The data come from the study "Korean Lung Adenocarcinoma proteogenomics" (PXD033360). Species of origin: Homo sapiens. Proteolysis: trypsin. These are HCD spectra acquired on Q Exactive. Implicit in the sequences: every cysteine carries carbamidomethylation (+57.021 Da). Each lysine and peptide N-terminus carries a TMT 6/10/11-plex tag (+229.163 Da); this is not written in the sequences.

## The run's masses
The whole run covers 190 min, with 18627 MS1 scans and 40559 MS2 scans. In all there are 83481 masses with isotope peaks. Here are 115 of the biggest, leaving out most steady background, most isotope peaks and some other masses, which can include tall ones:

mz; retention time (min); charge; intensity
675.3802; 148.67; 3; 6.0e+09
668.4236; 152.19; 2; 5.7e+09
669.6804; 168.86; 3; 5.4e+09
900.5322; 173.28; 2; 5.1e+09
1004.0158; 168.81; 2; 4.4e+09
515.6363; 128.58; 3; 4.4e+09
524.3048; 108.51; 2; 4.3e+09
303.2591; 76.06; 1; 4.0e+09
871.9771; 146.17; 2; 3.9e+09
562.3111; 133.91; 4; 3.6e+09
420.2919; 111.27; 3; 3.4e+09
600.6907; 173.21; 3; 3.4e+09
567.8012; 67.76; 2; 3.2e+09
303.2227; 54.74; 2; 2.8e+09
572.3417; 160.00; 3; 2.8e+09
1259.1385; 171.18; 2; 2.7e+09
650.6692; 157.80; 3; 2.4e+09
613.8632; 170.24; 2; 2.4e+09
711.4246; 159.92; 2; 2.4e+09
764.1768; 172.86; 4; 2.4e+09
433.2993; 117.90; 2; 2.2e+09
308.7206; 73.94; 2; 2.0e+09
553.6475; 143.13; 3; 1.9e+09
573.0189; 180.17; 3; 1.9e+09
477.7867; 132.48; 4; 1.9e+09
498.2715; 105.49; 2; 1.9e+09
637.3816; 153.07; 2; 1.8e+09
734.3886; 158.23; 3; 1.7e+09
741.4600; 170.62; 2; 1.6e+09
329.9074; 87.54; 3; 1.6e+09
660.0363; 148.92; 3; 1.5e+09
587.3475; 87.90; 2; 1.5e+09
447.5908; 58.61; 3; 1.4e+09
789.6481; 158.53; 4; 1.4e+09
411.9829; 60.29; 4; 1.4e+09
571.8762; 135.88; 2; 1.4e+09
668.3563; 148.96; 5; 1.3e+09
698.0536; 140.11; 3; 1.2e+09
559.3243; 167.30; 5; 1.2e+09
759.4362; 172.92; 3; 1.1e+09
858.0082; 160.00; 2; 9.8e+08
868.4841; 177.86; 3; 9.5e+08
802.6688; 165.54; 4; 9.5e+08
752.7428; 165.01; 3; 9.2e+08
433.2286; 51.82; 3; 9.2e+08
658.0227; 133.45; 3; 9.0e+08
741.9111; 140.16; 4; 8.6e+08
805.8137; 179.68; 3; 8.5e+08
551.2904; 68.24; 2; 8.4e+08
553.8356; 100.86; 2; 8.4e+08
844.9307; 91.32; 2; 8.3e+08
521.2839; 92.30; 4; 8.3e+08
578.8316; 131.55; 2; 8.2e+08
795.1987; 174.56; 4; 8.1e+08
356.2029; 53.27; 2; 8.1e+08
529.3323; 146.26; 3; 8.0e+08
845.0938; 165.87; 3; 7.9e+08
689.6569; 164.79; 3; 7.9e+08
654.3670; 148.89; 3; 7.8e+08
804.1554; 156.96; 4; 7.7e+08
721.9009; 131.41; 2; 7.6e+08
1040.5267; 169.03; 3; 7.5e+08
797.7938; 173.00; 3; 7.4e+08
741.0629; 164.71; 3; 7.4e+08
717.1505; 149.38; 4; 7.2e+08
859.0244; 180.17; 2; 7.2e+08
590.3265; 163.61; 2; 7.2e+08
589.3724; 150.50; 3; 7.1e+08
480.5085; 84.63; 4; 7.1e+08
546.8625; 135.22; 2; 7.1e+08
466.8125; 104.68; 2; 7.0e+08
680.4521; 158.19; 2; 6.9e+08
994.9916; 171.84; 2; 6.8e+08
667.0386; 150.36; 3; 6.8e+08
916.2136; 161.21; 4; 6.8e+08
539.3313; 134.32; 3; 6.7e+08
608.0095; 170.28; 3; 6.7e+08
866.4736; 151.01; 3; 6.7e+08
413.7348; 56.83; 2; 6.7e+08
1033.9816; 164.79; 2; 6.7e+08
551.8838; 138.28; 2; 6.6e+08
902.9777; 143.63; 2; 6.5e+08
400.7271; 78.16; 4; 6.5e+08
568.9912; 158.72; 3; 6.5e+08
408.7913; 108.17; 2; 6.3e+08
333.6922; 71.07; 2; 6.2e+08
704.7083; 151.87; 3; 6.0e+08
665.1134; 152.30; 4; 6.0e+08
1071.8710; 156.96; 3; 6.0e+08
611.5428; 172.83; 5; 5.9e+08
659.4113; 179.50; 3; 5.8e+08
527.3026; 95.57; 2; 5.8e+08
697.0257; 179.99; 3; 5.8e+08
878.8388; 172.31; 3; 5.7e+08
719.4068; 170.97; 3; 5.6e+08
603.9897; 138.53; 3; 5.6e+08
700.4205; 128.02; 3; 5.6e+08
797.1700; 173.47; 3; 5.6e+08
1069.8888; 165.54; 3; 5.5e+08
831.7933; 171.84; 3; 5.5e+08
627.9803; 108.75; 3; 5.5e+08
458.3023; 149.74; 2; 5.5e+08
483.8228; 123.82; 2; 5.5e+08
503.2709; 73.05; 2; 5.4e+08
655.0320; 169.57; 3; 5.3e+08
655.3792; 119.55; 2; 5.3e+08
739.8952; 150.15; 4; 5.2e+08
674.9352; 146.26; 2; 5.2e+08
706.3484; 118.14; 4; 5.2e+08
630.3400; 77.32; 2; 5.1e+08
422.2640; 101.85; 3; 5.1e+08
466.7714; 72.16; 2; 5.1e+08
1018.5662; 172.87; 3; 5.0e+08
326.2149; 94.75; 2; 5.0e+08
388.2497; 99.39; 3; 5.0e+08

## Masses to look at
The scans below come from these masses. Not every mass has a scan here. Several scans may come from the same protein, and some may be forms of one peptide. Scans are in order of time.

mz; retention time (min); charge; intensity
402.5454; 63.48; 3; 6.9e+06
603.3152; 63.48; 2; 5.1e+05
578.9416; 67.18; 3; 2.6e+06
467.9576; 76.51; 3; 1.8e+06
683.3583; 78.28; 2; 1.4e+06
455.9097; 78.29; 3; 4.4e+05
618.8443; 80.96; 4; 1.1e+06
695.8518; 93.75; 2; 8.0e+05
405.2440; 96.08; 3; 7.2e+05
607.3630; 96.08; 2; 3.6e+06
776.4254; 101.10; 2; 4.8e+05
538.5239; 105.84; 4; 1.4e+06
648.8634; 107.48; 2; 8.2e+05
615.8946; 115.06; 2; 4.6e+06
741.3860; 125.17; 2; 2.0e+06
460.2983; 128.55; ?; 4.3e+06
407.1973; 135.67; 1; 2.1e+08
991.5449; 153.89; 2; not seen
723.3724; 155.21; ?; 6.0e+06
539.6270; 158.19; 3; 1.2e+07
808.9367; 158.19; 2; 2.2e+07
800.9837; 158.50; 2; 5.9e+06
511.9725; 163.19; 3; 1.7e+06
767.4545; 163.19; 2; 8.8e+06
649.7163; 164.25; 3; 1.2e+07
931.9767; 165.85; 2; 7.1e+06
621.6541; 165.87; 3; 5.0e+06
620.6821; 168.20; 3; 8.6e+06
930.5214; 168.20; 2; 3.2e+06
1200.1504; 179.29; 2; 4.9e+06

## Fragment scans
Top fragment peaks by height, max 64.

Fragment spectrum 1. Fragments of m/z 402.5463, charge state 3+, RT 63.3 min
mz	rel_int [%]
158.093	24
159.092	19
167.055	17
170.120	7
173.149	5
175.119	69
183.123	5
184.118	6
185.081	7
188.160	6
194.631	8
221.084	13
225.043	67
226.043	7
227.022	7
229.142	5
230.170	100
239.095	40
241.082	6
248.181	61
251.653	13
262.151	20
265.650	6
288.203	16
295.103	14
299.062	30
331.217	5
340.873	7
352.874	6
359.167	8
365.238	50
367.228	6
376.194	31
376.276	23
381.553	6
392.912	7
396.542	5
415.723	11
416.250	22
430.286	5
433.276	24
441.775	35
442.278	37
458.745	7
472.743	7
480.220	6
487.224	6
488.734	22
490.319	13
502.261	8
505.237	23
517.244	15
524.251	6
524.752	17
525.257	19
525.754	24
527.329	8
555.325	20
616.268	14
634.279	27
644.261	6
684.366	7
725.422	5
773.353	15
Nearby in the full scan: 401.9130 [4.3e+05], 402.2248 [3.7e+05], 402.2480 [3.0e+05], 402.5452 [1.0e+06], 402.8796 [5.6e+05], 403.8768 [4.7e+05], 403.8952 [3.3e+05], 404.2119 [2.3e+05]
Proposed peptide: WREENSR
P(correct): 99%
Peak assignments: 158.093 -> y1-NH3+ | 159.092 -> imm W | 175.119 -> y1+ | 230.170 -> intact tag | 262.151 -> y2+ | 359.167 -> y3-NH3+ | 376.194 -> y3+ | 396.542 -> precursor-H2O+++ | 415.723 -> b4++ | 416.250 -> b1+ | 472.743 -> b5++ | 487.224 -> y4-H2O+ | 505.237 -> y4+ | 555.325 -> b2-NH3+ | 616.268 -> y5-H2O+ | 634.279 -> y5+ | 684.366 -> b3-NH3+ | 773.353 -> y6-NH3+

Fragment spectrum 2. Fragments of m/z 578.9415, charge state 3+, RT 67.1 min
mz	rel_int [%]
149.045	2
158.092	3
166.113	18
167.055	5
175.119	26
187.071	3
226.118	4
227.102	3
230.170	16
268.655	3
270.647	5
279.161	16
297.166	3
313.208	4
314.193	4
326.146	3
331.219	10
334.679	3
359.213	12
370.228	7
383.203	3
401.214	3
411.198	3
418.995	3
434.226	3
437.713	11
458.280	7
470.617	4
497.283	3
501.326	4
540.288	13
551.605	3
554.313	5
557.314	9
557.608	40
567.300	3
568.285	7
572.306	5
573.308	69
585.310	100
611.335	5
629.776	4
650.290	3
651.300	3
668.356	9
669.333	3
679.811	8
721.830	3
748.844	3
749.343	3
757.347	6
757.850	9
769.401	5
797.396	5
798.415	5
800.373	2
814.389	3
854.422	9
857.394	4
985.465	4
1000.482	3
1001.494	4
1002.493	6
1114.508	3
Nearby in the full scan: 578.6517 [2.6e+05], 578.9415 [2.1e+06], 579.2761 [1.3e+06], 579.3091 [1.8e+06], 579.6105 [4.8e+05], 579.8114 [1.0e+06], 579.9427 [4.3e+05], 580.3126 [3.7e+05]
Proposed peptide: M(+15.99)GPSGGEGMEPERR
P(correct): 90%
Peak assignments: 158.092 -> y1-NH3+ | 166.113 -> y2++ | 175.119 -> y1+ | 230.170 -> intact tag | 270.647 -> y4-NH3++ | 279.161 -> y4++ | 313.208 -> y2-H2O+ | 314.193 -> y2-NH3+ | 331.219 -> y2+ | 334.679 -> y5-H2O++ | 370.228 -> b2-CH4SO+ | 383.203 -> internal-PER | 434.226 -> b2+ | 437.713 -> y7++ | 540.288 -> y4-NH3+ | 554.313 -> b4-CH4SO+ | 557.314 -> y4+ | 557.608 -> precursor-CH4SO+++ | 611.335 -> b5-CH4SO+ | 651.300 -> y12++ | 668.356 -> b6-CH4SO+ | 669.333 -> y5-NH3+ | 679.811 -> y13++ | 797.396 -> b7-CH4SO+ | 800.373 -> y6-NH3+ | 854.422 -> b8-CH4SO+ | 857.394 -> y7-NH3+ | 985.465 -> b9-CH4SO+ | 1114.508 -> b10-CH4SO+

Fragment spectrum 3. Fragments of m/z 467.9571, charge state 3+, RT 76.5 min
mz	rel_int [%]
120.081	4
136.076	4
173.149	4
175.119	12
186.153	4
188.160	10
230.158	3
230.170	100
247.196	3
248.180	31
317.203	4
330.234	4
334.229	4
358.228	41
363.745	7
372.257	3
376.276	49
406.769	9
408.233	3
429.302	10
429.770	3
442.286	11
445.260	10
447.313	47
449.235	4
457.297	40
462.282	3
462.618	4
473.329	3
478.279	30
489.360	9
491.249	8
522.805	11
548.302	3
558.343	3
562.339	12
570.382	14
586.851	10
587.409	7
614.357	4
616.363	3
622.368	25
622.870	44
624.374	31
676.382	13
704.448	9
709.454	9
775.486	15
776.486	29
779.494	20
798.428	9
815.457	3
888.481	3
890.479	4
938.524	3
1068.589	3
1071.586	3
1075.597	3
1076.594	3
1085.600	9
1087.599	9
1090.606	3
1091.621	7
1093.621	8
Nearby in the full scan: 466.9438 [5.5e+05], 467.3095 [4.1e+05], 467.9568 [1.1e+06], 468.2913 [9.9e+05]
Proposed peptide: QVLRNDAK
P(correct): 99%
Peak assignments: 230.170 -> intact tag | 330.234 -> a1+ | 358.228 -> b1+ | 363.745 -> b4++ | 376.276 -> y1+ | 408.233 -> y5-NH3++ | 429.302 -> a2+ | 447.313 -> y2+ | 457.297 -> b2+ | 462.282 -> precursor-NH3+++ | 462.618 -> precursor-NH3+++ isotope | 478.279 -> b6++ | 562.339 -> y3+ | 570.382 -> b3+ | 676.382 -> y4+ | 709.454 -> b4-NH3+ | 815.457 -> y5-NH3+ | 938.524 -> b6-NH3+

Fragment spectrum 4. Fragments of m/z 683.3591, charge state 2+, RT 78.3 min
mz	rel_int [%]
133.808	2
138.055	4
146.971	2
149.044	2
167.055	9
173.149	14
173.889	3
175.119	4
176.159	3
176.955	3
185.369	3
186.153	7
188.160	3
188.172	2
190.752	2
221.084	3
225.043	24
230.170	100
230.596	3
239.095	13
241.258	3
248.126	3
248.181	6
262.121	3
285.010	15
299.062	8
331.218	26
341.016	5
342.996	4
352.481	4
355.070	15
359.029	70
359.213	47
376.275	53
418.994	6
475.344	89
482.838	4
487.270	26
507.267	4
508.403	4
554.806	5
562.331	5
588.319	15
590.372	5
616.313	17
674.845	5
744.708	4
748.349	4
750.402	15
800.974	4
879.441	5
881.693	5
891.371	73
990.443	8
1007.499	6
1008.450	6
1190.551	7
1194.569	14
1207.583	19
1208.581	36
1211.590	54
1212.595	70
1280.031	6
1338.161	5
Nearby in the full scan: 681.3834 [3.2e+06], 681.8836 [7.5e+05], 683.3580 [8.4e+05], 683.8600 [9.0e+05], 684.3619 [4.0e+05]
Proposed peptide: EQECDVK
P(correct): 99%
Peak assignments: 230.170 -> intact tag | 331.218 -> a1+ | 359.213 -> b1+ | 376.275 -> y1+ | 475.344 -> y2+ | 487.270 -> b2+ | 588.319 -> a3+ | 590.372 -> y3+ | 616.313 -> b3+ | 674.845 -> precursor-NH3++ | 750.402 -> y4+ | 879.441 -> y5+ | 891.371 -> b5+ | 990.443 -> b6+ | 1007.499 -> y6+

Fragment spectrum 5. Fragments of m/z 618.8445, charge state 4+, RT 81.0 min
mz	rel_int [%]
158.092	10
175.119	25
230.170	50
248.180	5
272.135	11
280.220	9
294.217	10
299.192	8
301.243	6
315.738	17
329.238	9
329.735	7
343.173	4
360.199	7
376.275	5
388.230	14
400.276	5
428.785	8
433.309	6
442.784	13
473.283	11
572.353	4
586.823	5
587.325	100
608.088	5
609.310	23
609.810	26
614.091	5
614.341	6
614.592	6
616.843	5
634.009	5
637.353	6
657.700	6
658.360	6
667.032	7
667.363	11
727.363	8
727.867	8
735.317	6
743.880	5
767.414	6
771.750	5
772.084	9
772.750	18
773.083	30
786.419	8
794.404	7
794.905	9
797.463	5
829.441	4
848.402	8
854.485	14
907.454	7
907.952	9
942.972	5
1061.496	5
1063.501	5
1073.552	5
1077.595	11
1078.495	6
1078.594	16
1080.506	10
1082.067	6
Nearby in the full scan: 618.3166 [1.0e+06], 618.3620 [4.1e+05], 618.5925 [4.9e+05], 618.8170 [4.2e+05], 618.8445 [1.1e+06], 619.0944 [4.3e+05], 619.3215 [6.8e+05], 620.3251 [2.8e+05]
Proposed peptide: KAPETCSTAGRGPQVIAGGR as its M+1 isotope
P(correct): 99%
Peak assignments: 158.092 -> y1-NH3+ | 175.119 -> y1+ | 230.170 -> intact tag | 272.135 -> y3-NH3+ | 294.217 -> b1++ | 329.735 -> b2++ | 343.173 -> y4-NH3+ | 360.199 -> y4+ | 442.784 -> b4++ | 473.283 -> y5+ | 572.353 -> y6+ | 614.091 -> precursor-H2O++++ | 614.341 -> precursor-NH3++++ | 614.592 -> precursor-NH3++++ isotope | 616.843 -> b7++ | 634.009 -> b14+++ | 658.360 -> b8-H2O++ | 667.032 -> b15+++ | 667.363 -> b8++ | 743.880 -> y15++ | 794.404 -> y16++ | 794.905 -> y16++ isotope | 797.463 -> y8+ | 829.441 -> b12-NH3++ | 854.485 -> y9+ | 907.454 -> y18++ | 907.952 -> y18++ isotope | 942.972 -> y19++

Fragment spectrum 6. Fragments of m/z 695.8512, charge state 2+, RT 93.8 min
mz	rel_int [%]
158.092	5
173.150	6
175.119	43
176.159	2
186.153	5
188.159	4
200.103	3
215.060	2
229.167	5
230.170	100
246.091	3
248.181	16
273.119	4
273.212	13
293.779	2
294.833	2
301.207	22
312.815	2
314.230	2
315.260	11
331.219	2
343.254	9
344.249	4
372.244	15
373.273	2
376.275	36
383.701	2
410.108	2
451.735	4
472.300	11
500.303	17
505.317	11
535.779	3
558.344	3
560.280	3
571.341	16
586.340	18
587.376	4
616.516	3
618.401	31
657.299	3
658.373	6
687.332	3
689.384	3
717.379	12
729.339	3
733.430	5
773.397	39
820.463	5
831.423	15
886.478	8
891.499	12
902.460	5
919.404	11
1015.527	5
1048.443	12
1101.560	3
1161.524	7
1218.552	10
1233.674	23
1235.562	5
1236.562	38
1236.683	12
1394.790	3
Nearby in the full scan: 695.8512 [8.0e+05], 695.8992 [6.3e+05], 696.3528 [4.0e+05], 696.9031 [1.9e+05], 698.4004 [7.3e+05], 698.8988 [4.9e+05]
Proposed peptide: LENMNAQADR
P(correct): 99%
Peak assignments: 158.092 -> y1-NH3+ | 175.119 -> y1+ | 230.170 -> intact tag | 273.119 -> y2-NH3+ | 315.260 -> a1+ | 343.254 -> b1+ | 472.300 -> b2+ | 558.344 -> a3+ | 560.280 -> y5+ | 586.340 -> b3+ | 657.299 -> y6-NH3+ | 687.332 -> precursor-NH3++ | 689.384 -> a4+ | 717.379 -> b4+ | 831.423 -> b5+ | 902.460 -> b6+ | 919.404 -> y8+ | 1048.443 -> y9+ | 1101.560 -> b8+
Apparently also in the isolation window: AAQASDLEK, 2+, precursor 695.90. Ions: 372.244 -> b2+ | 376.275 -> y1+ | 500.303 -> b3+ | 505.317 -> y2+ | 571.341 -> b4+ | 618.401 -> y3+ | 658.373 -> b5+ | 733.430 -> y4+ | 773.397 -> b6+ | 820.463 -> y5+ | 886.478 -> b7+ | 891.499 -> y6+ | 1015.527 -> b8+

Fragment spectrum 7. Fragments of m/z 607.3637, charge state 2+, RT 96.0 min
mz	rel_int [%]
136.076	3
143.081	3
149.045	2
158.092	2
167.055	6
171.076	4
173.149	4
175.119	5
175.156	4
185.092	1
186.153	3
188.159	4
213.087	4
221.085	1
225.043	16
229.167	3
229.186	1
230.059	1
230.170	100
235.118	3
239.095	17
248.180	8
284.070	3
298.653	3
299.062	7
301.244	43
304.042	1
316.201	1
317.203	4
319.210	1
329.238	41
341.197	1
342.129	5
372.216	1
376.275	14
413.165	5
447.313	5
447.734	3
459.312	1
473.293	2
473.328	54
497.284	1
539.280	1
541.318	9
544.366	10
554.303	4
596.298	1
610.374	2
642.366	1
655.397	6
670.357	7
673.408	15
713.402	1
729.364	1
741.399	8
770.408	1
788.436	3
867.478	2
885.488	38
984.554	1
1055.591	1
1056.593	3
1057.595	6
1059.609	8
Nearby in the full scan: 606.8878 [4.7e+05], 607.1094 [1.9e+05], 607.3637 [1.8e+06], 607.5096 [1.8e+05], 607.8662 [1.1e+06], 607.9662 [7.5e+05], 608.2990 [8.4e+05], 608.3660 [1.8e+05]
Proposed peptide: VPDEAPK
P(correct): 99%
Peak assignments: 185.092 -> internal-PD-CO | 213.087 -> internal-PD | 230.170 -> intact tag | 301.244 -> a1+ | 329.238 -> b1+ | 342.129 -> internal-PDE | 376.275 -> y1+ | 413.165 -> internal-PDEA | 473.328 -> y2+ | 541.318 -> b3+ | 544.366 -> y3+ | 642.366 -> a4+ | 655.397 -> y4-H2O+ | 670.357 -> b4+ | 673.408 -> y4+ | 713.402 -> a5+ | 741.399 -> b5+ | 788.436 -> y5+ | 867.478 -> y6-H2O+ | 885.488 -> y6+

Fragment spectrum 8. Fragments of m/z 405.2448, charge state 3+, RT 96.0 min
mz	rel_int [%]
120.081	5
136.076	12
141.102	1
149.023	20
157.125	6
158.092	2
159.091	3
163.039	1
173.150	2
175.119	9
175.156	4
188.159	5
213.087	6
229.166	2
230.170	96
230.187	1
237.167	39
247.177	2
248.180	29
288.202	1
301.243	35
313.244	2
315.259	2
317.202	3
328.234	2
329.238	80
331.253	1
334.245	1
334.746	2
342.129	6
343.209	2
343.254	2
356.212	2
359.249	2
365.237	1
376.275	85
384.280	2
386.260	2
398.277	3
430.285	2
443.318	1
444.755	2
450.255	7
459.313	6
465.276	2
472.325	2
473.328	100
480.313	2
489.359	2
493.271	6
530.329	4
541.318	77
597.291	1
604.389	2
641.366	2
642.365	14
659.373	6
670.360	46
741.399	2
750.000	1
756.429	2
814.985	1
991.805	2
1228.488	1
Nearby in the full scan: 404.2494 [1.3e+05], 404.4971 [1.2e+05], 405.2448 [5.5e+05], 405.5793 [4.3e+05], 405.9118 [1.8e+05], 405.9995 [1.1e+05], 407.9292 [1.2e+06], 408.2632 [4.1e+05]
The same neutral mass as scan 7, in a different charge state and at about the same time. Shared peaks include that scan's b1+, b3+, b4+, b5+, y1+ and y2+.
Proposed peptide: VPDEAPK
P(correct): 95%
Peak assignments: 213.087 -> internal-PD | 230.170 -> intact tag | 237.167 -> y2++ | 301.243 -> a1+ | 329.238 -> b1+ | 342.129 -> internal-PDE | 359.249 -> y1-NH3+ | 376.275 -> y1+ | 473.328 -> y2+ | 541.318 -> b3+ | 642.365 -> a4+ | 670.360 -> b4+ | 741.399 -> b5+

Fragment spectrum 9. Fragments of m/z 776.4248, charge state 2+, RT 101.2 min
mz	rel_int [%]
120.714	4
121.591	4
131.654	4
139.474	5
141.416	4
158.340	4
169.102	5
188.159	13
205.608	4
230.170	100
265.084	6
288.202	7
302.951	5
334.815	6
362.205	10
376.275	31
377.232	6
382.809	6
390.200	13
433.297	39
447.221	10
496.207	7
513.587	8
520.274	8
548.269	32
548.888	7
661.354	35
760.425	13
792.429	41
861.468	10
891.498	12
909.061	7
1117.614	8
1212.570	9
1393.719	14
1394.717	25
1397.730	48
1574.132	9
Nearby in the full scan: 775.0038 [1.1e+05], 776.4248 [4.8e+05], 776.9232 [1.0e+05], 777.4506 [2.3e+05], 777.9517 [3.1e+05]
Proposed peptide: CGTIVTEEGK
P(correct): 99%
Peak assignments: 230.170 -> intact tag | 362.205 -> a1+ | 376.275 -> y1+ | 390.200 -> b1+ | 433.297 -> y2+ | 447.221 -> b2+ | 520.274 -> a3+ | 548.269 -> b3+ | 661.354 -> b4+ | 760.425 -> b5+ | 792.429 -> y5+ | 861.468 -> b6+ | 891.498 -> y6+

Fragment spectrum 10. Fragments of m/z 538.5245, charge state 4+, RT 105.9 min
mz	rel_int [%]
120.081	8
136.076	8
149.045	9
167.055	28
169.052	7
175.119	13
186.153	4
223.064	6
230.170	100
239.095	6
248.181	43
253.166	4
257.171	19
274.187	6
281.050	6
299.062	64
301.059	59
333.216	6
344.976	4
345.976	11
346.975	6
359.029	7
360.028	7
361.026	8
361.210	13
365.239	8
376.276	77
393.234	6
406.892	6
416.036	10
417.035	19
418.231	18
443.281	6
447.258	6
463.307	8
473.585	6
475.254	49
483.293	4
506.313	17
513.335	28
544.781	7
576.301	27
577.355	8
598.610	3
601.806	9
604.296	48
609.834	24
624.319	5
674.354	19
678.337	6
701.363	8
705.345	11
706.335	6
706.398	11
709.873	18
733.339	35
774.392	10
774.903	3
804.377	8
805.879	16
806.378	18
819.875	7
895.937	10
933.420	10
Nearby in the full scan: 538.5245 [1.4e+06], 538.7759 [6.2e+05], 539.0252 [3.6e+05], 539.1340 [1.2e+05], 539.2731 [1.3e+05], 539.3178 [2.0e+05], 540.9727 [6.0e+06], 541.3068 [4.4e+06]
Proposed peptide: MGGEEAEIRFCEHK
P(correct): 99%
Peak assignments: 120.081 -> imm F | 230.170 -> intact tag | 257.171 -> y2++ | 333.216 -> a1+ | 361.210 -> b1+ | 376.276 -> y1+ | 406.892 -> y7+++ | 418.231 -> b2+ | 447.258 -> a3+ | 473.585 -> y9+++ | 475.254 -> b3+ | 513.335 -> y2+ | 544.781 -> y6-NH3++ | 576.301 -> a4+ | 601.806 -> b9++ | 604.296 -> b4+ | 609.834 -> y7++ | 674.354 -> y8++ | 701.363 -> y9-NH3++ | 705.345 -> a5+ | 709.873 -> y9++ | 733.339 -> b5+ | 774.392 -> y10++ | 804.377 -> b6+ | 819.875 -> b12++ | 895.937 -> y13++ | 933.420 -> b7+

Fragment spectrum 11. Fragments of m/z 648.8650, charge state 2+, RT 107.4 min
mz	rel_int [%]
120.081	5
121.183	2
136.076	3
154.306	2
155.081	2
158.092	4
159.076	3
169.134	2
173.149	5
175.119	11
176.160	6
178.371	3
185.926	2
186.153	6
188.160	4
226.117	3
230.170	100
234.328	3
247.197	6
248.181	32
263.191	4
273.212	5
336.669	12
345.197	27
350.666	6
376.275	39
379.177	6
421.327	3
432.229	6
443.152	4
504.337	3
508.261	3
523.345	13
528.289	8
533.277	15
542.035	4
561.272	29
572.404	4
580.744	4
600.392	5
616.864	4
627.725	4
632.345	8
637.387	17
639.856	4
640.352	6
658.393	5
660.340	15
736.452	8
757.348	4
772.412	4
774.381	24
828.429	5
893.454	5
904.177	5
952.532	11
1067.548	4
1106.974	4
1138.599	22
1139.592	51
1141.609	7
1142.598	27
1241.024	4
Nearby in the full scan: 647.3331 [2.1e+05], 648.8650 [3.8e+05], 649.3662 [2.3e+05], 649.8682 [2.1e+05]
Proposed peptide: DSEVNFK
P(correct): 99%
Peak assignments: 120.081 -> imm F | 230.170 -> intact tag | 345.197 -> b1+ | 376.275 -> y1+ | 432.229 -> b2+ | 523.345 -> y2+ | 533.277 -> a3+ | 561.272 -> b3+ | 632.345 -> a4+ | 637.387 -> y3+ | 639.856 -> precursor-H2O++ | 640.352 -> precursor-NH3++ | 660.340 -> b4+ | 736.452 -> y4+ | 774.381 -> b5+ | 952.532 -> y6+

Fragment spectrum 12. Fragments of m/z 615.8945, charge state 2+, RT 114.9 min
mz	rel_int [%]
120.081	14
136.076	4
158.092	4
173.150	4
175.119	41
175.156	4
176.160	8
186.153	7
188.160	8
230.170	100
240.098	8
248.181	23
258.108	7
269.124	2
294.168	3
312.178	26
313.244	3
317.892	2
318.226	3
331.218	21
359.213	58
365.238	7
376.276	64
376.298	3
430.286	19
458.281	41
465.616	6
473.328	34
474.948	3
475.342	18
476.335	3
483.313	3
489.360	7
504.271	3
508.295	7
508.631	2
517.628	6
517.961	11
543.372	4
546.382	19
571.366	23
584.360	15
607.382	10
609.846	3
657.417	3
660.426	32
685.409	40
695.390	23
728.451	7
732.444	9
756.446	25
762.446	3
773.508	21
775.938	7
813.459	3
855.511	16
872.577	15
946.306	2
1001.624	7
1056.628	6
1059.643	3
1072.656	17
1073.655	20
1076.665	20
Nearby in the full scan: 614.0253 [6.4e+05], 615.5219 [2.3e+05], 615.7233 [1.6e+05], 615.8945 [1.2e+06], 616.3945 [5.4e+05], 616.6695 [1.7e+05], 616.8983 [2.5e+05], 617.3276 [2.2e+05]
Proposed peptide: EVLNAVK
P(correct): 99%
Peak assignments: 230.170 -> intact tag | 331.218 -> a1+ | 359.213 -> b1+ | 376.276 -> y1+ | 430.286 -> a2+ | 458.281 -> b2+ | 475.342 -> y2+ | 543.372 -> a3+ | 546.382 -> y3+ | 571.366 -> b3+ | 607.382 -> precursor-NH3++ | 657.417 -> a4+ | 660.426 -> y4+ | 685.409 -> b4+ | 728.451 -> a5+ | 756.446 -> b5+ | 773.508 -> y5+ | 855.511 -> b6+ | 872.577 -> y6+

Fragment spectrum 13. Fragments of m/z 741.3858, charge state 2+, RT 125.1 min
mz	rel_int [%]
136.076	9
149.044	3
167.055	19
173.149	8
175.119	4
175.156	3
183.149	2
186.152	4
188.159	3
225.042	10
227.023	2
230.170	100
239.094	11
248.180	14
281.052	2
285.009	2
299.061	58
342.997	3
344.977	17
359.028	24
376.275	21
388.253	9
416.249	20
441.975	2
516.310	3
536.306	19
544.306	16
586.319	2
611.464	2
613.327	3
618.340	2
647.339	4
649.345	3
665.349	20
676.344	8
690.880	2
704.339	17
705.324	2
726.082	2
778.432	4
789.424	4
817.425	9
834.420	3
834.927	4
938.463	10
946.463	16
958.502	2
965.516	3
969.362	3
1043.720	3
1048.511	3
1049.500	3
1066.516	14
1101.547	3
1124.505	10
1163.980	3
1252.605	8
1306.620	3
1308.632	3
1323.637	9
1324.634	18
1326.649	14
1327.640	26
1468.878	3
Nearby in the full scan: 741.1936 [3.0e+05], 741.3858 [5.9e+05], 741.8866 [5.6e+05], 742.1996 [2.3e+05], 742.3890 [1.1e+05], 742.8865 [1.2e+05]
Proposed peptide: WQCIECK
P(correct): 99%
Peak assignments: 230.170 -> intact tag | 376.275 -> y1+ | 388.253 -> a1+ | 416.249 -> b1+ | 516.310 -> a2+ | 536.306 -> y2+ | 544.306 -> b2+ | 647.339 -> y3-H2O+ | 665.349 -> y3+ | 676.344 -> a3+ | 704.339 -> b3+ | 778.432 -> y4+ | 789.424 -> a4+ | 817.425 -> b4+ | 938.463 -> y5+ | 946.463 -> b5+ | 1048.511 -> y6-H2O+ | 1049.500 -> y6-NH3+ | 1066.516 -> y6+

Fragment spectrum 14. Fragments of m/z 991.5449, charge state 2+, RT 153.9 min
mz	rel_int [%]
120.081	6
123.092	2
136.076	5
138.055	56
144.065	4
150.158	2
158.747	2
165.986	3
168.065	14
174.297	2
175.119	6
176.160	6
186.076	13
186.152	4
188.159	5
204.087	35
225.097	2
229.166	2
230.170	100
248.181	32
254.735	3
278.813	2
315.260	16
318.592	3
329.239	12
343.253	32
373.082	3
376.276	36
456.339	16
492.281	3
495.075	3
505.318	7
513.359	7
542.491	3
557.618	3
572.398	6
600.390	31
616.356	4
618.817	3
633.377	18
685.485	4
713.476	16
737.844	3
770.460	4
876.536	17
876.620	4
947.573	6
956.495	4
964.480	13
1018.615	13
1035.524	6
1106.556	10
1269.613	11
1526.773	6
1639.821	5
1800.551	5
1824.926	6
Proposed peptide: ILGSLYAASEDQEK
P(correct): 99%
Peak assignments: 136.076 -> imm Y | 230.170 -> intact tag | 315.260 -> a1+ | 343.253 -> b1+ | 376.276 -> y1+ | 456.339 -> b2+ | 505.318 -> y2+ | 513.359 -> b3+ | 572.398 -> a4+ | 600.390 -> b4+ | 616.356 -> y3-NH3+ | 633.377 -> y3+ | 685.485 -> a5+ | 713.476 -> b5+ | 876.536 -> b6+ | 947.573 -> b7+ | 964.480 -> y6+ | 1018.615 -> b8+ | 1035.524 -> y7+ | 1106.556 -> y8+ | 1269.613 -> y9+ | 1526.773 -> y12+ | 1639.821 -> y13+

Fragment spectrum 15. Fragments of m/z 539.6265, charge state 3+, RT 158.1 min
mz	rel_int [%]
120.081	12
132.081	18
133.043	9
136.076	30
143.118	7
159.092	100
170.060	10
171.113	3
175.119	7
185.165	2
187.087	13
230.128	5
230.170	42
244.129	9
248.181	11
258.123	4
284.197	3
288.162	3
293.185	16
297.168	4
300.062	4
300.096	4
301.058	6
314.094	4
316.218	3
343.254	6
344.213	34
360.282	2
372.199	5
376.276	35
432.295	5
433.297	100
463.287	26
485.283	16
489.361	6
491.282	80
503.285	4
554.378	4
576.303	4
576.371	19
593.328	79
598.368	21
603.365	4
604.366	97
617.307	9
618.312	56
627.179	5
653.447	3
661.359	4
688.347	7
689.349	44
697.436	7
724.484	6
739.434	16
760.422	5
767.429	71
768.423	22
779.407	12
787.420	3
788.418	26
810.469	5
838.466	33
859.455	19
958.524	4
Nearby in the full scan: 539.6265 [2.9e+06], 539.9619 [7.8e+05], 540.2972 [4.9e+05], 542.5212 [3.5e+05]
Proposed peptide: NFLYAWCGK
P(correct): 99%
Peak assignments: 120.081 -> imm F | 133.043 -> imm C(cam) | 136.076 -> imm Y | 159.092 -> imm W | 230.128 -> internal-AW-CO | 230.170 -> intact tag | 258.123 -> internal-AW | 297.168 -> y3++ | 316.218 -> a1+ | 344.213 -> b1+ | 376.276 -> y1+ | 433.297 -> y2+ | 463.287 -> a2+ | 491.282 -> b2+ | 576.303 -> y3-NH3+ | 576.371 -> a3+ | 593.328 -> y3+ | 604.366 -> b3+ | 739.434 -> a4+ | 767.429 -> b4+ | 779.407 -> y4+ | 810.469 -> a5+ | 838.466 -> b5+

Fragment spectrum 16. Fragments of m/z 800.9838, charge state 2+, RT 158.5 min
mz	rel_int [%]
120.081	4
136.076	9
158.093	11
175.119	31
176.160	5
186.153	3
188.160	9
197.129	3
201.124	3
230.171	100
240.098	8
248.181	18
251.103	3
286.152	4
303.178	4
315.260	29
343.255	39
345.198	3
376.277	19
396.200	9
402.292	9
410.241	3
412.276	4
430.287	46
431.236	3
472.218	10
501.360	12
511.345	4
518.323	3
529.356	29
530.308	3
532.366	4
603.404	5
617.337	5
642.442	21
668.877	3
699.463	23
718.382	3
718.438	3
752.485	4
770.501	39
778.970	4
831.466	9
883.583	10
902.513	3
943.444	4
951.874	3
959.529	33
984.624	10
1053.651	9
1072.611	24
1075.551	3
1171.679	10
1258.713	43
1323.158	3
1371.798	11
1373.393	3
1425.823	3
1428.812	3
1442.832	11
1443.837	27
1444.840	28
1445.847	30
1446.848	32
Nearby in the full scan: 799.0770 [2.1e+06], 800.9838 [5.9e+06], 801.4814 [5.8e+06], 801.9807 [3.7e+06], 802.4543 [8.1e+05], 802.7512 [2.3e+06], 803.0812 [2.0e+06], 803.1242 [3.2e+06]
Proposed peptide: LSVLGAITSVQQR
P(correct): 99%
Peak assignments: 158.093 -> y1-NH3+ | 175.119 -> y1+ | 230.171 -> intact tag | 286.152 -> y2-NH3+ | 303.178 -> y2+ | 315.260 -> a1+ | 343.255 -> b1+ | 402.292 -> a2+ | 412.276 -> b2-H2O+ | 430.287 -> b2+ | 431.236 -> y3+ | 501.360 -> a3+ | 511.345 -> b3-H2O+ | 529.356 -> b3+ | 530.308 -> y4+ | 617.337 -> y5+ | 642.442 -> b4+ | 699.463 -> b5+ | 718.382 -> y6+ | 752.485 -> b6-H2O+ | 770.501 -> b6+ | 831.466 -> y7+ | 883.583 -> b7+ | 902.513 -> y8+ | 959.529 -> y9+ | 984.624 -> b8+ | 1053.651 -> b9-H2O+ | 1072.611 -> y10+ | 1171.679 -> y11+ | 1258.713 -> y12+

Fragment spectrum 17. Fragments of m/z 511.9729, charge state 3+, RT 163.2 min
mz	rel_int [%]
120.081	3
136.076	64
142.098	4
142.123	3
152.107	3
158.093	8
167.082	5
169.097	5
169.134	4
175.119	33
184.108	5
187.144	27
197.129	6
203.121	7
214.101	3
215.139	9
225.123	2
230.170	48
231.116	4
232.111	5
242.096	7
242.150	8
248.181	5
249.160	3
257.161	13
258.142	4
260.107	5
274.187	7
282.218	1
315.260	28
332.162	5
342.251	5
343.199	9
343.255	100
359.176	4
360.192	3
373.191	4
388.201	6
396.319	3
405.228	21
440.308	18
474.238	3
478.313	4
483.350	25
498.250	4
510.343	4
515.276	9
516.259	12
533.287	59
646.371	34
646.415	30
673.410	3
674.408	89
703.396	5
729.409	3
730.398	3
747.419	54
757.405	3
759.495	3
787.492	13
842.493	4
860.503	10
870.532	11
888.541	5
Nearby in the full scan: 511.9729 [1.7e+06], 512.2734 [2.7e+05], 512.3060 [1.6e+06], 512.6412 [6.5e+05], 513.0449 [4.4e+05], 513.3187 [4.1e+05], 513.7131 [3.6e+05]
Proposed peptide: LPAYLTIQMVR
P(correct): 99%
Peak assignments: 136.076 -> imm Y | 158.093 -> y1-NH3+ | 169.097 -> internal-PA | 175.119 -> y1+ | 187.144 -> internal-LT-CO | 197.129 -> internal-LT-H2O | 203.121 -> internal-MV-CO | 215.139 -> internal-LT | 230.170 -> intact tag | 231.116 -> internal-MV | 232.111 -> internal-QM-CO | 242.150 -> internal-IQ | 257.161 -> y2-NH3+ | 260.107 -> internal-QM | 274.187 -> y2+ | 315.260 -> a1+ | 332.162 -> internal-PAY | 343.199 -> internal-TIQ | 343.255 -> b1+ | 359.176 -> internal-QMV | 373.191 -> internal-IQM | 388.201 -> y3-NH3+ | 405.228 -> y3+ | 440.308 -> b2+ | 474.238 -> internal-TIQM | 483.350 -> a3+ | 515.276 -> y4-H2O+ | 516.259 -> y4-NH3+ | 533.287 -> y4+ | 646.371 -> y5+ | 646.415 -> a4+ | 674.408 -> b4+ | 729.409 -> y6-H2O+ | 730.398 -> y6-NH3+ | 747.419 -> y6+ | 759.495 -> a5+ | 787.492 -> b5+ | 842.493 -> y7-H2O+ | 860.503 -> y7+ | 870.532 -> b6-H2O+ | 888.541 -> b6+

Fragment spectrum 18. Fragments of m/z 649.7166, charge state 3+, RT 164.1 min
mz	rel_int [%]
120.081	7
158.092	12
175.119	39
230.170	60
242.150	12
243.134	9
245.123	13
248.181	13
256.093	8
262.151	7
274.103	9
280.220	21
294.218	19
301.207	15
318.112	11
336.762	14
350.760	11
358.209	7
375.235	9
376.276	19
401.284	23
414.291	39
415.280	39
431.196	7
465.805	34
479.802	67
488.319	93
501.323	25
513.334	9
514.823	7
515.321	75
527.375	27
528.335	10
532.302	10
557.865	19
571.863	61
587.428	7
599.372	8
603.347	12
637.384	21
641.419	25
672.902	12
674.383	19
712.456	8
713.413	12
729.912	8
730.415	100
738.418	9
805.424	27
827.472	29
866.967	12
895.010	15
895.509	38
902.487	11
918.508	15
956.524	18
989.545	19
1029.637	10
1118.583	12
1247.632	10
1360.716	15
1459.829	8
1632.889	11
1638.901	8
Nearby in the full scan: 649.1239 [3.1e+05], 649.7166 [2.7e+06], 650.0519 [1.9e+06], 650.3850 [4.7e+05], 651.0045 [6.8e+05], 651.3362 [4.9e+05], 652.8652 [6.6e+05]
Proposed peptide: KLEEALMADILSR
P(correct): 99%
Peak assignments: 158.092 -> y1-NH3+ | 175.119 -> y1+ | 230.170 -> intact tag | 243.134 -> internal-LE | 245.123 -> y2-NH3+ | 262.151 -> y2+ | 294.218 -> b1++ | 318.112 -> internal-MAD | 350.760 -> b2++ | 358.209 -> y3-NH3+ | 375.235 -> y3+ | 415.280 -> b3++ | 431.196 -> internal-LMAD | 479.802 -> b4++ | 488.319 -> y4+ | 515.321 -> b5++ | 571.863 -> b6++ | 587.428 -> b1+ | 603.347 -> y5+ | 637.384 -> b7++ | 672.902 -> b8++ | 674.383 -> y6+ | 730.415 -> b9++ | 805.424 -> y7+ | 918.508 -> y8+ | 989.545 -> y9+ | 1029.637 -> b5+ | 1118.583 -> y10+ | 1247.632 -> y11+ | 1360.716 -> y12+ | 1459.829 -> b9+

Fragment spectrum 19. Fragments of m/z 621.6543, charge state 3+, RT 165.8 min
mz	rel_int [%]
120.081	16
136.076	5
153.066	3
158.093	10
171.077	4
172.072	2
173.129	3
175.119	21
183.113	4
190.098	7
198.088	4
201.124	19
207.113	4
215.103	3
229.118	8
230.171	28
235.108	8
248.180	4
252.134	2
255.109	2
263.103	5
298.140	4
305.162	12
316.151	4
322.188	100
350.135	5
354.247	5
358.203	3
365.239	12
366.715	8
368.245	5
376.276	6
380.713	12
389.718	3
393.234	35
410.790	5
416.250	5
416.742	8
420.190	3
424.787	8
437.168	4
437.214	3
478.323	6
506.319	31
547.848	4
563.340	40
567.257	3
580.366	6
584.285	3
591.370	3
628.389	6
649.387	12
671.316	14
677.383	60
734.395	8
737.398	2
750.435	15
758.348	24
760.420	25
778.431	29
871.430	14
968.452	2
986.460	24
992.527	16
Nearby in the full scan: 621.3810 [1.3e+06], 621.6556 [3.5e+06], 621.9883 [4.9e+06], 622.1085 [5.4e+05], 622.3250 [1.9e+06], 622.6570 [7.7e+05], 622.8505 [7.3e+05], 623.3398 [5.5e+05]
Proposed peptide: YLGNTVDLSSFDFR
P(correct): 99%
Peak assignments: 120.081 -> imm F | 136.076 -> imm Y | 158.093 -> y1-NH3+ | 172.072 -> internal-GN | 173.129 -> internal-TV-CO | 175.119 -> y1+ | 183.113 -> internal-TV-H2O | 201.124 -> internal-TV | 207.113 -> internal-SF-CO | 215.103 -> internal-VD | 229.118 -> internal-DL | 230.171 -> intact tag | 235.108 -> internal-SF | 263.103 -> internal-FD | 298.140 -> internal-TVD-H2O | 305.162 -> y2-NH3+ | 316.151 -> internal-TVD | 322.188 -> y2+ | 350.135 -> internal-SFD | 365.239 -> a1+ | 393.234 -> b1+ | 420.190 -> y3-NH3+ | 437.168 -> internal-SSFD | 437.214 -> y3+ | 478.323 -> a2+ | 506.319 -> b2+ | 563.340 -> b3+ | 567.257 -> y4-NH3+ | 584.285 -> y4+ | 649.387 -> a4+ | 671.316 -> y5+ | 677.383 -> b4+ | 750.435 -> a5+ | 758.348 -> y6+ | 760.420 -> b5-H2O+ | 778.431 -> b5+ | 871.430 -> y7+ | 968.452 -> y8-H2O+ | 986.460 -> y8+ | 992.527 -> b7+

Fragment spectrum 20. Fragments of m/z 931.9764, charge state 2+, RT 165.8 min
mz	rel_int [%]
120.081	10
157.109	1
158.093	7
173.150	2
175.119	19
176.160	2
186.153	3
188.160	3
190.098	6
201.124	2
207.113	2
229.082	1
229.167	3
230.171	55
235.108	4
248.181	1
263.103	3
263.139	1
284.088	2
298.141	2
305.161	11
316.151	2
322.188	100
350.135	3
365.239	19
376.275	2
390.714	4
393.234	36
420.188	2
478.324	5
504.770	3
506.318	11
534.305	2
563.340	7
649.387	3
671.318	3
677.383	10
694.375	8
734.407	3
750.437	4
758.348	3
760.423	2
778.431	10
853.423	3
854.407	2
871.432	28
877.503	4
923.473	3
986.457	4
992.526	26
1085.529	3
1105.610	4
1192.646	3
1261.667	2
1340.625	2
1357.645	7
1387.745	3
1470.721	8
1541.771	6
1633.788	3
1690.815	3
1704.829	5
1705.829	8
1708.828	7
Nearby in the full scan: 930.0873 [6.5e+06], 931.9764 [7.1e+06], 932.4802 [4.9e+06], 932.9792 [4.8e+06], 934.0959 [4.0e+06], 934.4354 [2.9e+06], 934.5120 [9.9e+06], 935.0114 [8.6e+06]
The same neutral mass as scan 19, at another charge and at about the same time. The peaks in common include scan 19's b5+, b7+, y1+, y2+, y5+, y6+, y7+ and y8+.
Proposed peptide: YLGNTVDLSSFDFR
P(correct): 99%
Peak assignments: 120.081 -> imm F | 157.109 -> y1-H2O+ | 158.093 -> y1-NH3+ | 175.119 -> y1+ | 201.124 -> internal-TV | 207.113 -> internal-SF-CO | 230.171 -> intact tag | 235.108 -> internal-SF | 263.103 -> internal-FD | 298.141 -> internal-TVD-H2O | 305.161 -> y2-NH3+ | 316.151 -> internal-TVD | 322.188 -> y2+ | 350.135 -> internal-SFD | 365.239 -> a1+ | 393.234 -> b1+ | 420.188 -> y3-NH3+ | 478.324 -> a2+ | 506.318 -> b2+ | 563.340 -> b3+ | 649.387 -> a4+ | 671.318 -> y5+ | 677.383 -> b4+ | 750.437 -> a5+ | 758.348 -> y6+ | 760.423 -> b5-H2O+ | 778.431 -> b5+ | 853.423 -> y7-H2O+ | 854.407 -> y7-NH3+ | 871.432 -> y7+ | 877.503 -> b6+ | 923.473 -> precursor-NH3++ | 986.457 -> y8+ | 992.526 -> b7+ | 1085.529 -> y9+ | 1105.610 -> b8+ | 1192.646 -> b9+ | 1261.667 -> b10-H2O+ | 1340.625 -> y12-NH3+ | 1357.645 -> y12+ | 1470.721 -> y13+ | 1541.771 -> b12+

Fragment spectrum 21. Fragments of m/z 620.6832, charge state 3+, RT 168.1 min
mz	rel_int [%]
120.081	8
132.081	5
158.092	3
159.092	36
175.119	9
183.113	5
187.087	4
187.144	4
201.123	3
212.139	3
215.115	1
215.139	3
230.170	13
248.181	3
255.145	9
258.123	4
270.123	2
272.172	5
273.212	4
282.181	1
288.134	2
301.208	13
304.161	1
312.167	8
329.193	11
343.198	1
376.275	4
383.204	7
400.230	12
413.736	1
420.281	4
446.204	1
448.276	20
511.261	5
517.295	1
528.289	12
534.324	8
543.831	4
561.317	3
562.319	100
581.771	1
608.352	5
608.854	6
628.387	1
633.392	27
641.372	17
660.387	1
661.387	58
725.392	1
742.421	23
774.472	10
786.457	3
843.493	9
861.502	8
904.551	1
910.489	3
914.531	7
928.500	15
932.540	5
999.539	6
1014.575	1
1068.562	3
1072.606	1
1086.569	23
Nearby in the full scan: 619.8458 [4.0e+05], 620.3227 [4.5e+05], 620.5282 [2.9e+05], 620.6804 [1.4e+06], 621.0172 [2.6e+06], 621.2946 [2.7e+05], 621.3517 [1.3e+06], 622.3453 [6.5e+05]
Proposed peptide: AFNVISAWTLQAGPR
P(correct): 99%
Peak assignments: 120.081 -> imm F | 158.092 -> y1-NH3+ | 159.092 -> imm W | 175.119 -> y1+ | 183.113 -> internal-IS-H2O | 187.144 -> internal-TL-CO | 201.123 -> internal-IS | 215.139 -> internal-TL | 230.170 -> intact tag | 255.145 -> y2-NH3+ | 258.123 -> internal-AW | 270.123 -> internal-WT-H2O | 272.172 -> y2+ | 273.212 -> a1+ | 288.134 -> internal-WT | 301.208 -> b1+ | 312.167 -> y3-NH3+ | 329.193 -> y3+ | 343.198 -> internal-TLQ | 383.204 -> y4-NH3+ | 400.230 -> y4+ | 420.281 -> a2+ | 446.204 -> internal-SAWT | 448.276 -> b2+ | 511.261 -> y5-NH3+ | 528.289 -> y5+ | 534.324 -> a3+ | 562.319 -> b3+ | 633.392 -> a4+ | 641.372 -> y6+ | 661.387 -> b4+ | 725.392 -> y7-NH3+ | 742.421 -> y7+ | 774.472 -> b5+ | 843.493 -> b6-H2O+ | 861.502 -> b6+ | 904.551 -> a7+ | 910.489 -> y8-H2O+ | 914.531 -> b7-H2O+ | 928.500 -> y8+ | 932.540 -> b7+ | 999.539 -> y9+ | 1068.562 -> y10-H2O+ | 1086.569 -> y10+

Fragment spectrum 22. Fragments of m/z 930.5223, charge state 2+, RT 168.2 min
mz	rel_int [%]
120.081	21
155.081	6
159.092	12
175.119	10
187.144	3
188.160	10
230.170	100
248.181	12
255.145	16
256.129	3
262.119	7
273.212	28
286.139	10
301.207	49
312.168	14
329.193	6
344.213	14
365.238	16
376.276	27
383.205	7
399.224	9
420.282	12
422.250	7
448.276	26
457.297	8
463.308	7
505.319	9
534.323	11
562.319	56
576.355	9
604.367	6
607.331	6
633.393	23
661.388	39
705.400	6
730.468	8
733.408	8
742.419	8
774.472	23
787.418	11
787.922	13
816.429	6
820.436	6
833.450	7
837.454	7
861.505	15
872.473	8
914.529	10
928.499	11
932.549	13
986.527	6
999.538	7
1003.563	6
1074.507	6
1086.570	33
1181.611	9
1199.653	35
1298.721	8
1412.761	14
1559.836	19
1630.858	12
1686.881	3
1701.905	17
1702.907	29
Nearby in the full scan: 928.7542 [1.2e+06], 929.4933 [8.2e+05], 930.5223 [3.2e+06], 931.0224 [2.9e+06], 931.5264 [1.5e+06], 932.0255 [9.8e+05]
Same neutral mass as scan 21, at another charge and at about the same time. Recurring here: scan 21's b6+, b7+, y1+, y3+, y7+, y8+, y9+ and y10+.
Proposed peptide: AFNVISAWTLQAGPR
P(correct): 99%
Peak assignments: 120.081 -> imm F | 155.081 -> internal-GP | 159.092 -> imm W | 175.119 -> y1+ | 230.170 -> intact tag | 255.145 -> y2-NH3+ | 262.119 -> internal-FN | 273.212 -> a1+ | 301.207 -> b1+ | 312.168 -> y3-NH3+ | 329.193 -> y3+ | 383.205 -> y4-NH3+ | 420.282 -> a2+ | 448.276 -> b2+ | 534.323 -> a3+ | 562.319 -> b3+ | 633.393 -> a4+ | 661.388 -> b4+ | 742.419 -> y7+ | 774.472 -> b5+ | 861.505 -> b6+ | 914.529 -> b7-H2O+ | 928.499 -> y8+ | 932.549 -> b7+ | 999.538 -> y9+ | 1086.570 -> y10+ | 1199.653 -> y11+ | 1298.721 -> y12+ | 1412.761 -> y13+ | 1559.836 -> y14+

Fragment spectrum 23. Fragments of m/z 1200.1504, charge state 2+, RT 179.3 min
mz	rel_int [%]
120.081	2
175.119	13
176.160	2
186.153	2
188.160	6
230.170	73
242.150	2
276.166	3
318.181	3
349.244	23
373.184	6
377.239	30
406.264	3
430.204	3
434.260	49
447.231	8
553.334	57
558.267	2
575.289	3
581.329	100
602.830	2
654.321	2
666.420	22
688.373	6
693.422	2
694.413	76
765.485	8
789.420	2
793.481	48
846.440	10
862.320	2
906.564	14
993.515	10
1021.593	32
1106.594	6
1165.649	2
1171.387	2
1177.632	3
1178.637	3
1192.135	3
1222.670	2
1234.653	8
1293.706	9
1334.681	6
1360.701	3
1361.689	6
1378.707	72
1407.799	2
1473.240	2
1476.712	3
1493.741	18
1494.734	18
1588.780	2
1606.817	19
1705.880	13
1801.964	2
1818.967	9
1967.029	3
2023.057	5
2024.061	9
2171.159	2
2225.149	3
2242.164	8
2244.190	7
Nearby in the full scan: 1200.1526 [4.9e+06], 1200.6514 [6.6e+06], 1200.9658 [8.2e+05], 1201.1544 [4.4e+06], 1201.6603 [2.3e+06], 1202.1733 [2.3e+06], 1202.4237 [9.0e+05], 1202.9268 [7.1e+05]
Proposed peptide: FGFIVIDGSGALFGTLQGNTR
P(correct): 99%
Peak assignments: 120.081 -> imm F | 175.119 -> y1+ | 230.170 -> intact tag | 242.150 -> internal-LQ | 276.166 -> y2+ | 318.181 -> internal-GFI | 349.244 -> a1+ | 373.184 -> y3-NH3+ | 377.239 -> b1+ | 406.264 -> a2+ | 430.204 -> y4-NH3+ | 434.260 -> b2+ | 447.231 -> y4+ | 553.334 -> a3+ | 558.267 -> y5-NH3+ | 575.289 -> y5+ | 581.329 -> b3+ | 666.420 -> a4+ | 688.373 -> y6+ | 694.413 -> b4+ | 765.485 -> a5+ | 789.420 -> y7+ | 793.481 -> b5+ | 846.440 -> y8+ | 906.564 -> b6+ | 993.515 -> y9+ | 1021.593 -> b7+ | 1106.594 -> y10+ | 1165.649 -> b9+ | 1177.632 -> y11+ | 1178.637 -> y11+ isotope | 1222.670 -> b10+ | 1234.653 -> y12+ | 1293.706 -> b11+ | 1360.701 -> y14-H2O+ | 1361.689 -> y14-NH3+ | 1378.707 -> y14+ | 1476.712 -> y15-NH3+ | 1493.741 -> y15+ | 1494.734 -> y15+ isotope | 1606.817 -> y16+ | 1705.880 -> y17+ | 1818.967 -> y18+ | 2023.057 -> y20+ | 2024.061 -> y20+ isotope

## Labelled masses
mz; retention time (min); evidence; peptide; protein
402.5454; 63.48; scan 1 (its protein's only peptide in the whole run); WREENSR; EMC2 (rests on one peptide)
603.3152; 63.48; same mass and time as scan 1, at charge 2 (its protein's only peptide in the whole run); WREENSR; EMC2 (rests on one peptide)
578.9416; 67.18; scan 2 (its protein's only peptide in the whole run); M(+15.99)GPSGGEGMEPERR; LASP1 (rests on one peptide)
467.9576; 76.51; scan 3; QVLRNDAK; CTR9
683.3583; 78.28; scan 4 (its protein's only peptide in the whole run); EQECDVK; ARG1 (rests on one peptide)
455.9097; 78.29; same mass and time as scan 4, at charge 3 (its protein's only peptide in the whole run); EQECDVK; ARG1 (rests on one peptide)
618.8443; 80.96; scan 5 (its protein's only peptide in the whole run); KAPETCSTAGRGPQVIAGGR as its M+1 isotope; TSPYL5 (rests on one peptide)
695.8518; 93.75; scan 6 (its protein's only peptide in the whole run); LENMNAQADR; TSPYL5 (rests on one peptide)
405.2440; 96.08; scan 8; VPDEAPK; STEAP3
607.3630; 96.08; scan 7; VPDEAPK; STEAP3
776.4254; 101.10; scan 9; CGTIVTEEGK; ETF1
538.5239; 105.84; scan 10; MGGEEAEIRFCEHK; DHX9
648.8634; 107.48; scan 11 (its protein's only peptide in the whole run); DSEVNFK; MARVELD2 (rests on one peptide)
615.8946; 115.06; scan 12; EVLNAVK; CTR9
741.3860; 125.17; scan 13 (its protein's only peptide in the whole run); WQCIECK; DPF1 (or a close relative) (rests on one peptide)
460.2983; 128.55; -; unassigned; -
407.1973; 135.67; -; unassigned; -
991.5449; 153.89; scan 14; ILGSLYAASEDQEK; CTR9
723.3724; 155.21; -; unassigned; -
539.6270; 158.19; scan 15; NFLYAWCGK; DHX9
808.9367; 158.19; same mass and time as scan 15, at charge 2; NFLYAWCGK; DHX9
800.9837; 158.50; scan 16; LSVLGAITSVQQR; ETF1
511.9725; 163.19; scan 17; LPAYLTIQMVR; USP14
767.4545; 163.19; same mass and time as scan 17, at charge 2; LPAYLTIQMVR; USP14
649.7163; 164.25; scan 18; KLEEALMADILSR; MBD2
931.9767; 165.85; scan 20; YLGNTVDLSSFDFR; MBD2
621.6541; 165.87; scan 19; YLGNTVDLSSFDFR; MBD2
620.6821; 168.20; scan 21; AFNVISAWTLQAGPR; STEAP3
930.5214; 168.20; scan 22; AFNVISAWTLQAGPR; STEAP3
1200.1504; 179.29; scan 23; FGFIVIDGSGALFGTLQGNTR; ETF1

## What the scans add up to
- Scans 3, 12 and 14: 3 peptides of RNA polymerase-associated protein CTR9 homolog (CTR9, Q6PD62). These scans cover residues 380-393, 638-645 and 778-784 of its 1173 residues.
- Scans 5 and 6: 2 peptides of Testis-specific Y-encoded-like protein 5 (TSPYL5, Q86VY4). These scans cover residues 148-167 and 212-221 of its 417 residues.
- Scans 7, 8, 21 and 22: 2 peptides of Metalloreductase STEAP3 (STEAP3, Q658P3). These scans cover residues 24-30 and 145-159 of its 488 residues.
- Scans 9, 16 and 23: 3 peptides of Eukaryotic peptide chain release factor subunit 1 (ETF1, P62495). These scans cover residues 69-81, 97-106 and 146-166 of its 437 residues.
- Scans 10 and 15: 2 peptides of ATP-dependent RNA helicase A (DHX9, Q08211). These scans cover residues 6-14 and 930-943 of its 1270 residues.
- Scans 18, 19 and 20: 2 peptides of Methyl-CpG-binding domain protein 2 (MBD2, Q9UBB5). These scans cover residues 196-209 and 382-394 of its 411 residues.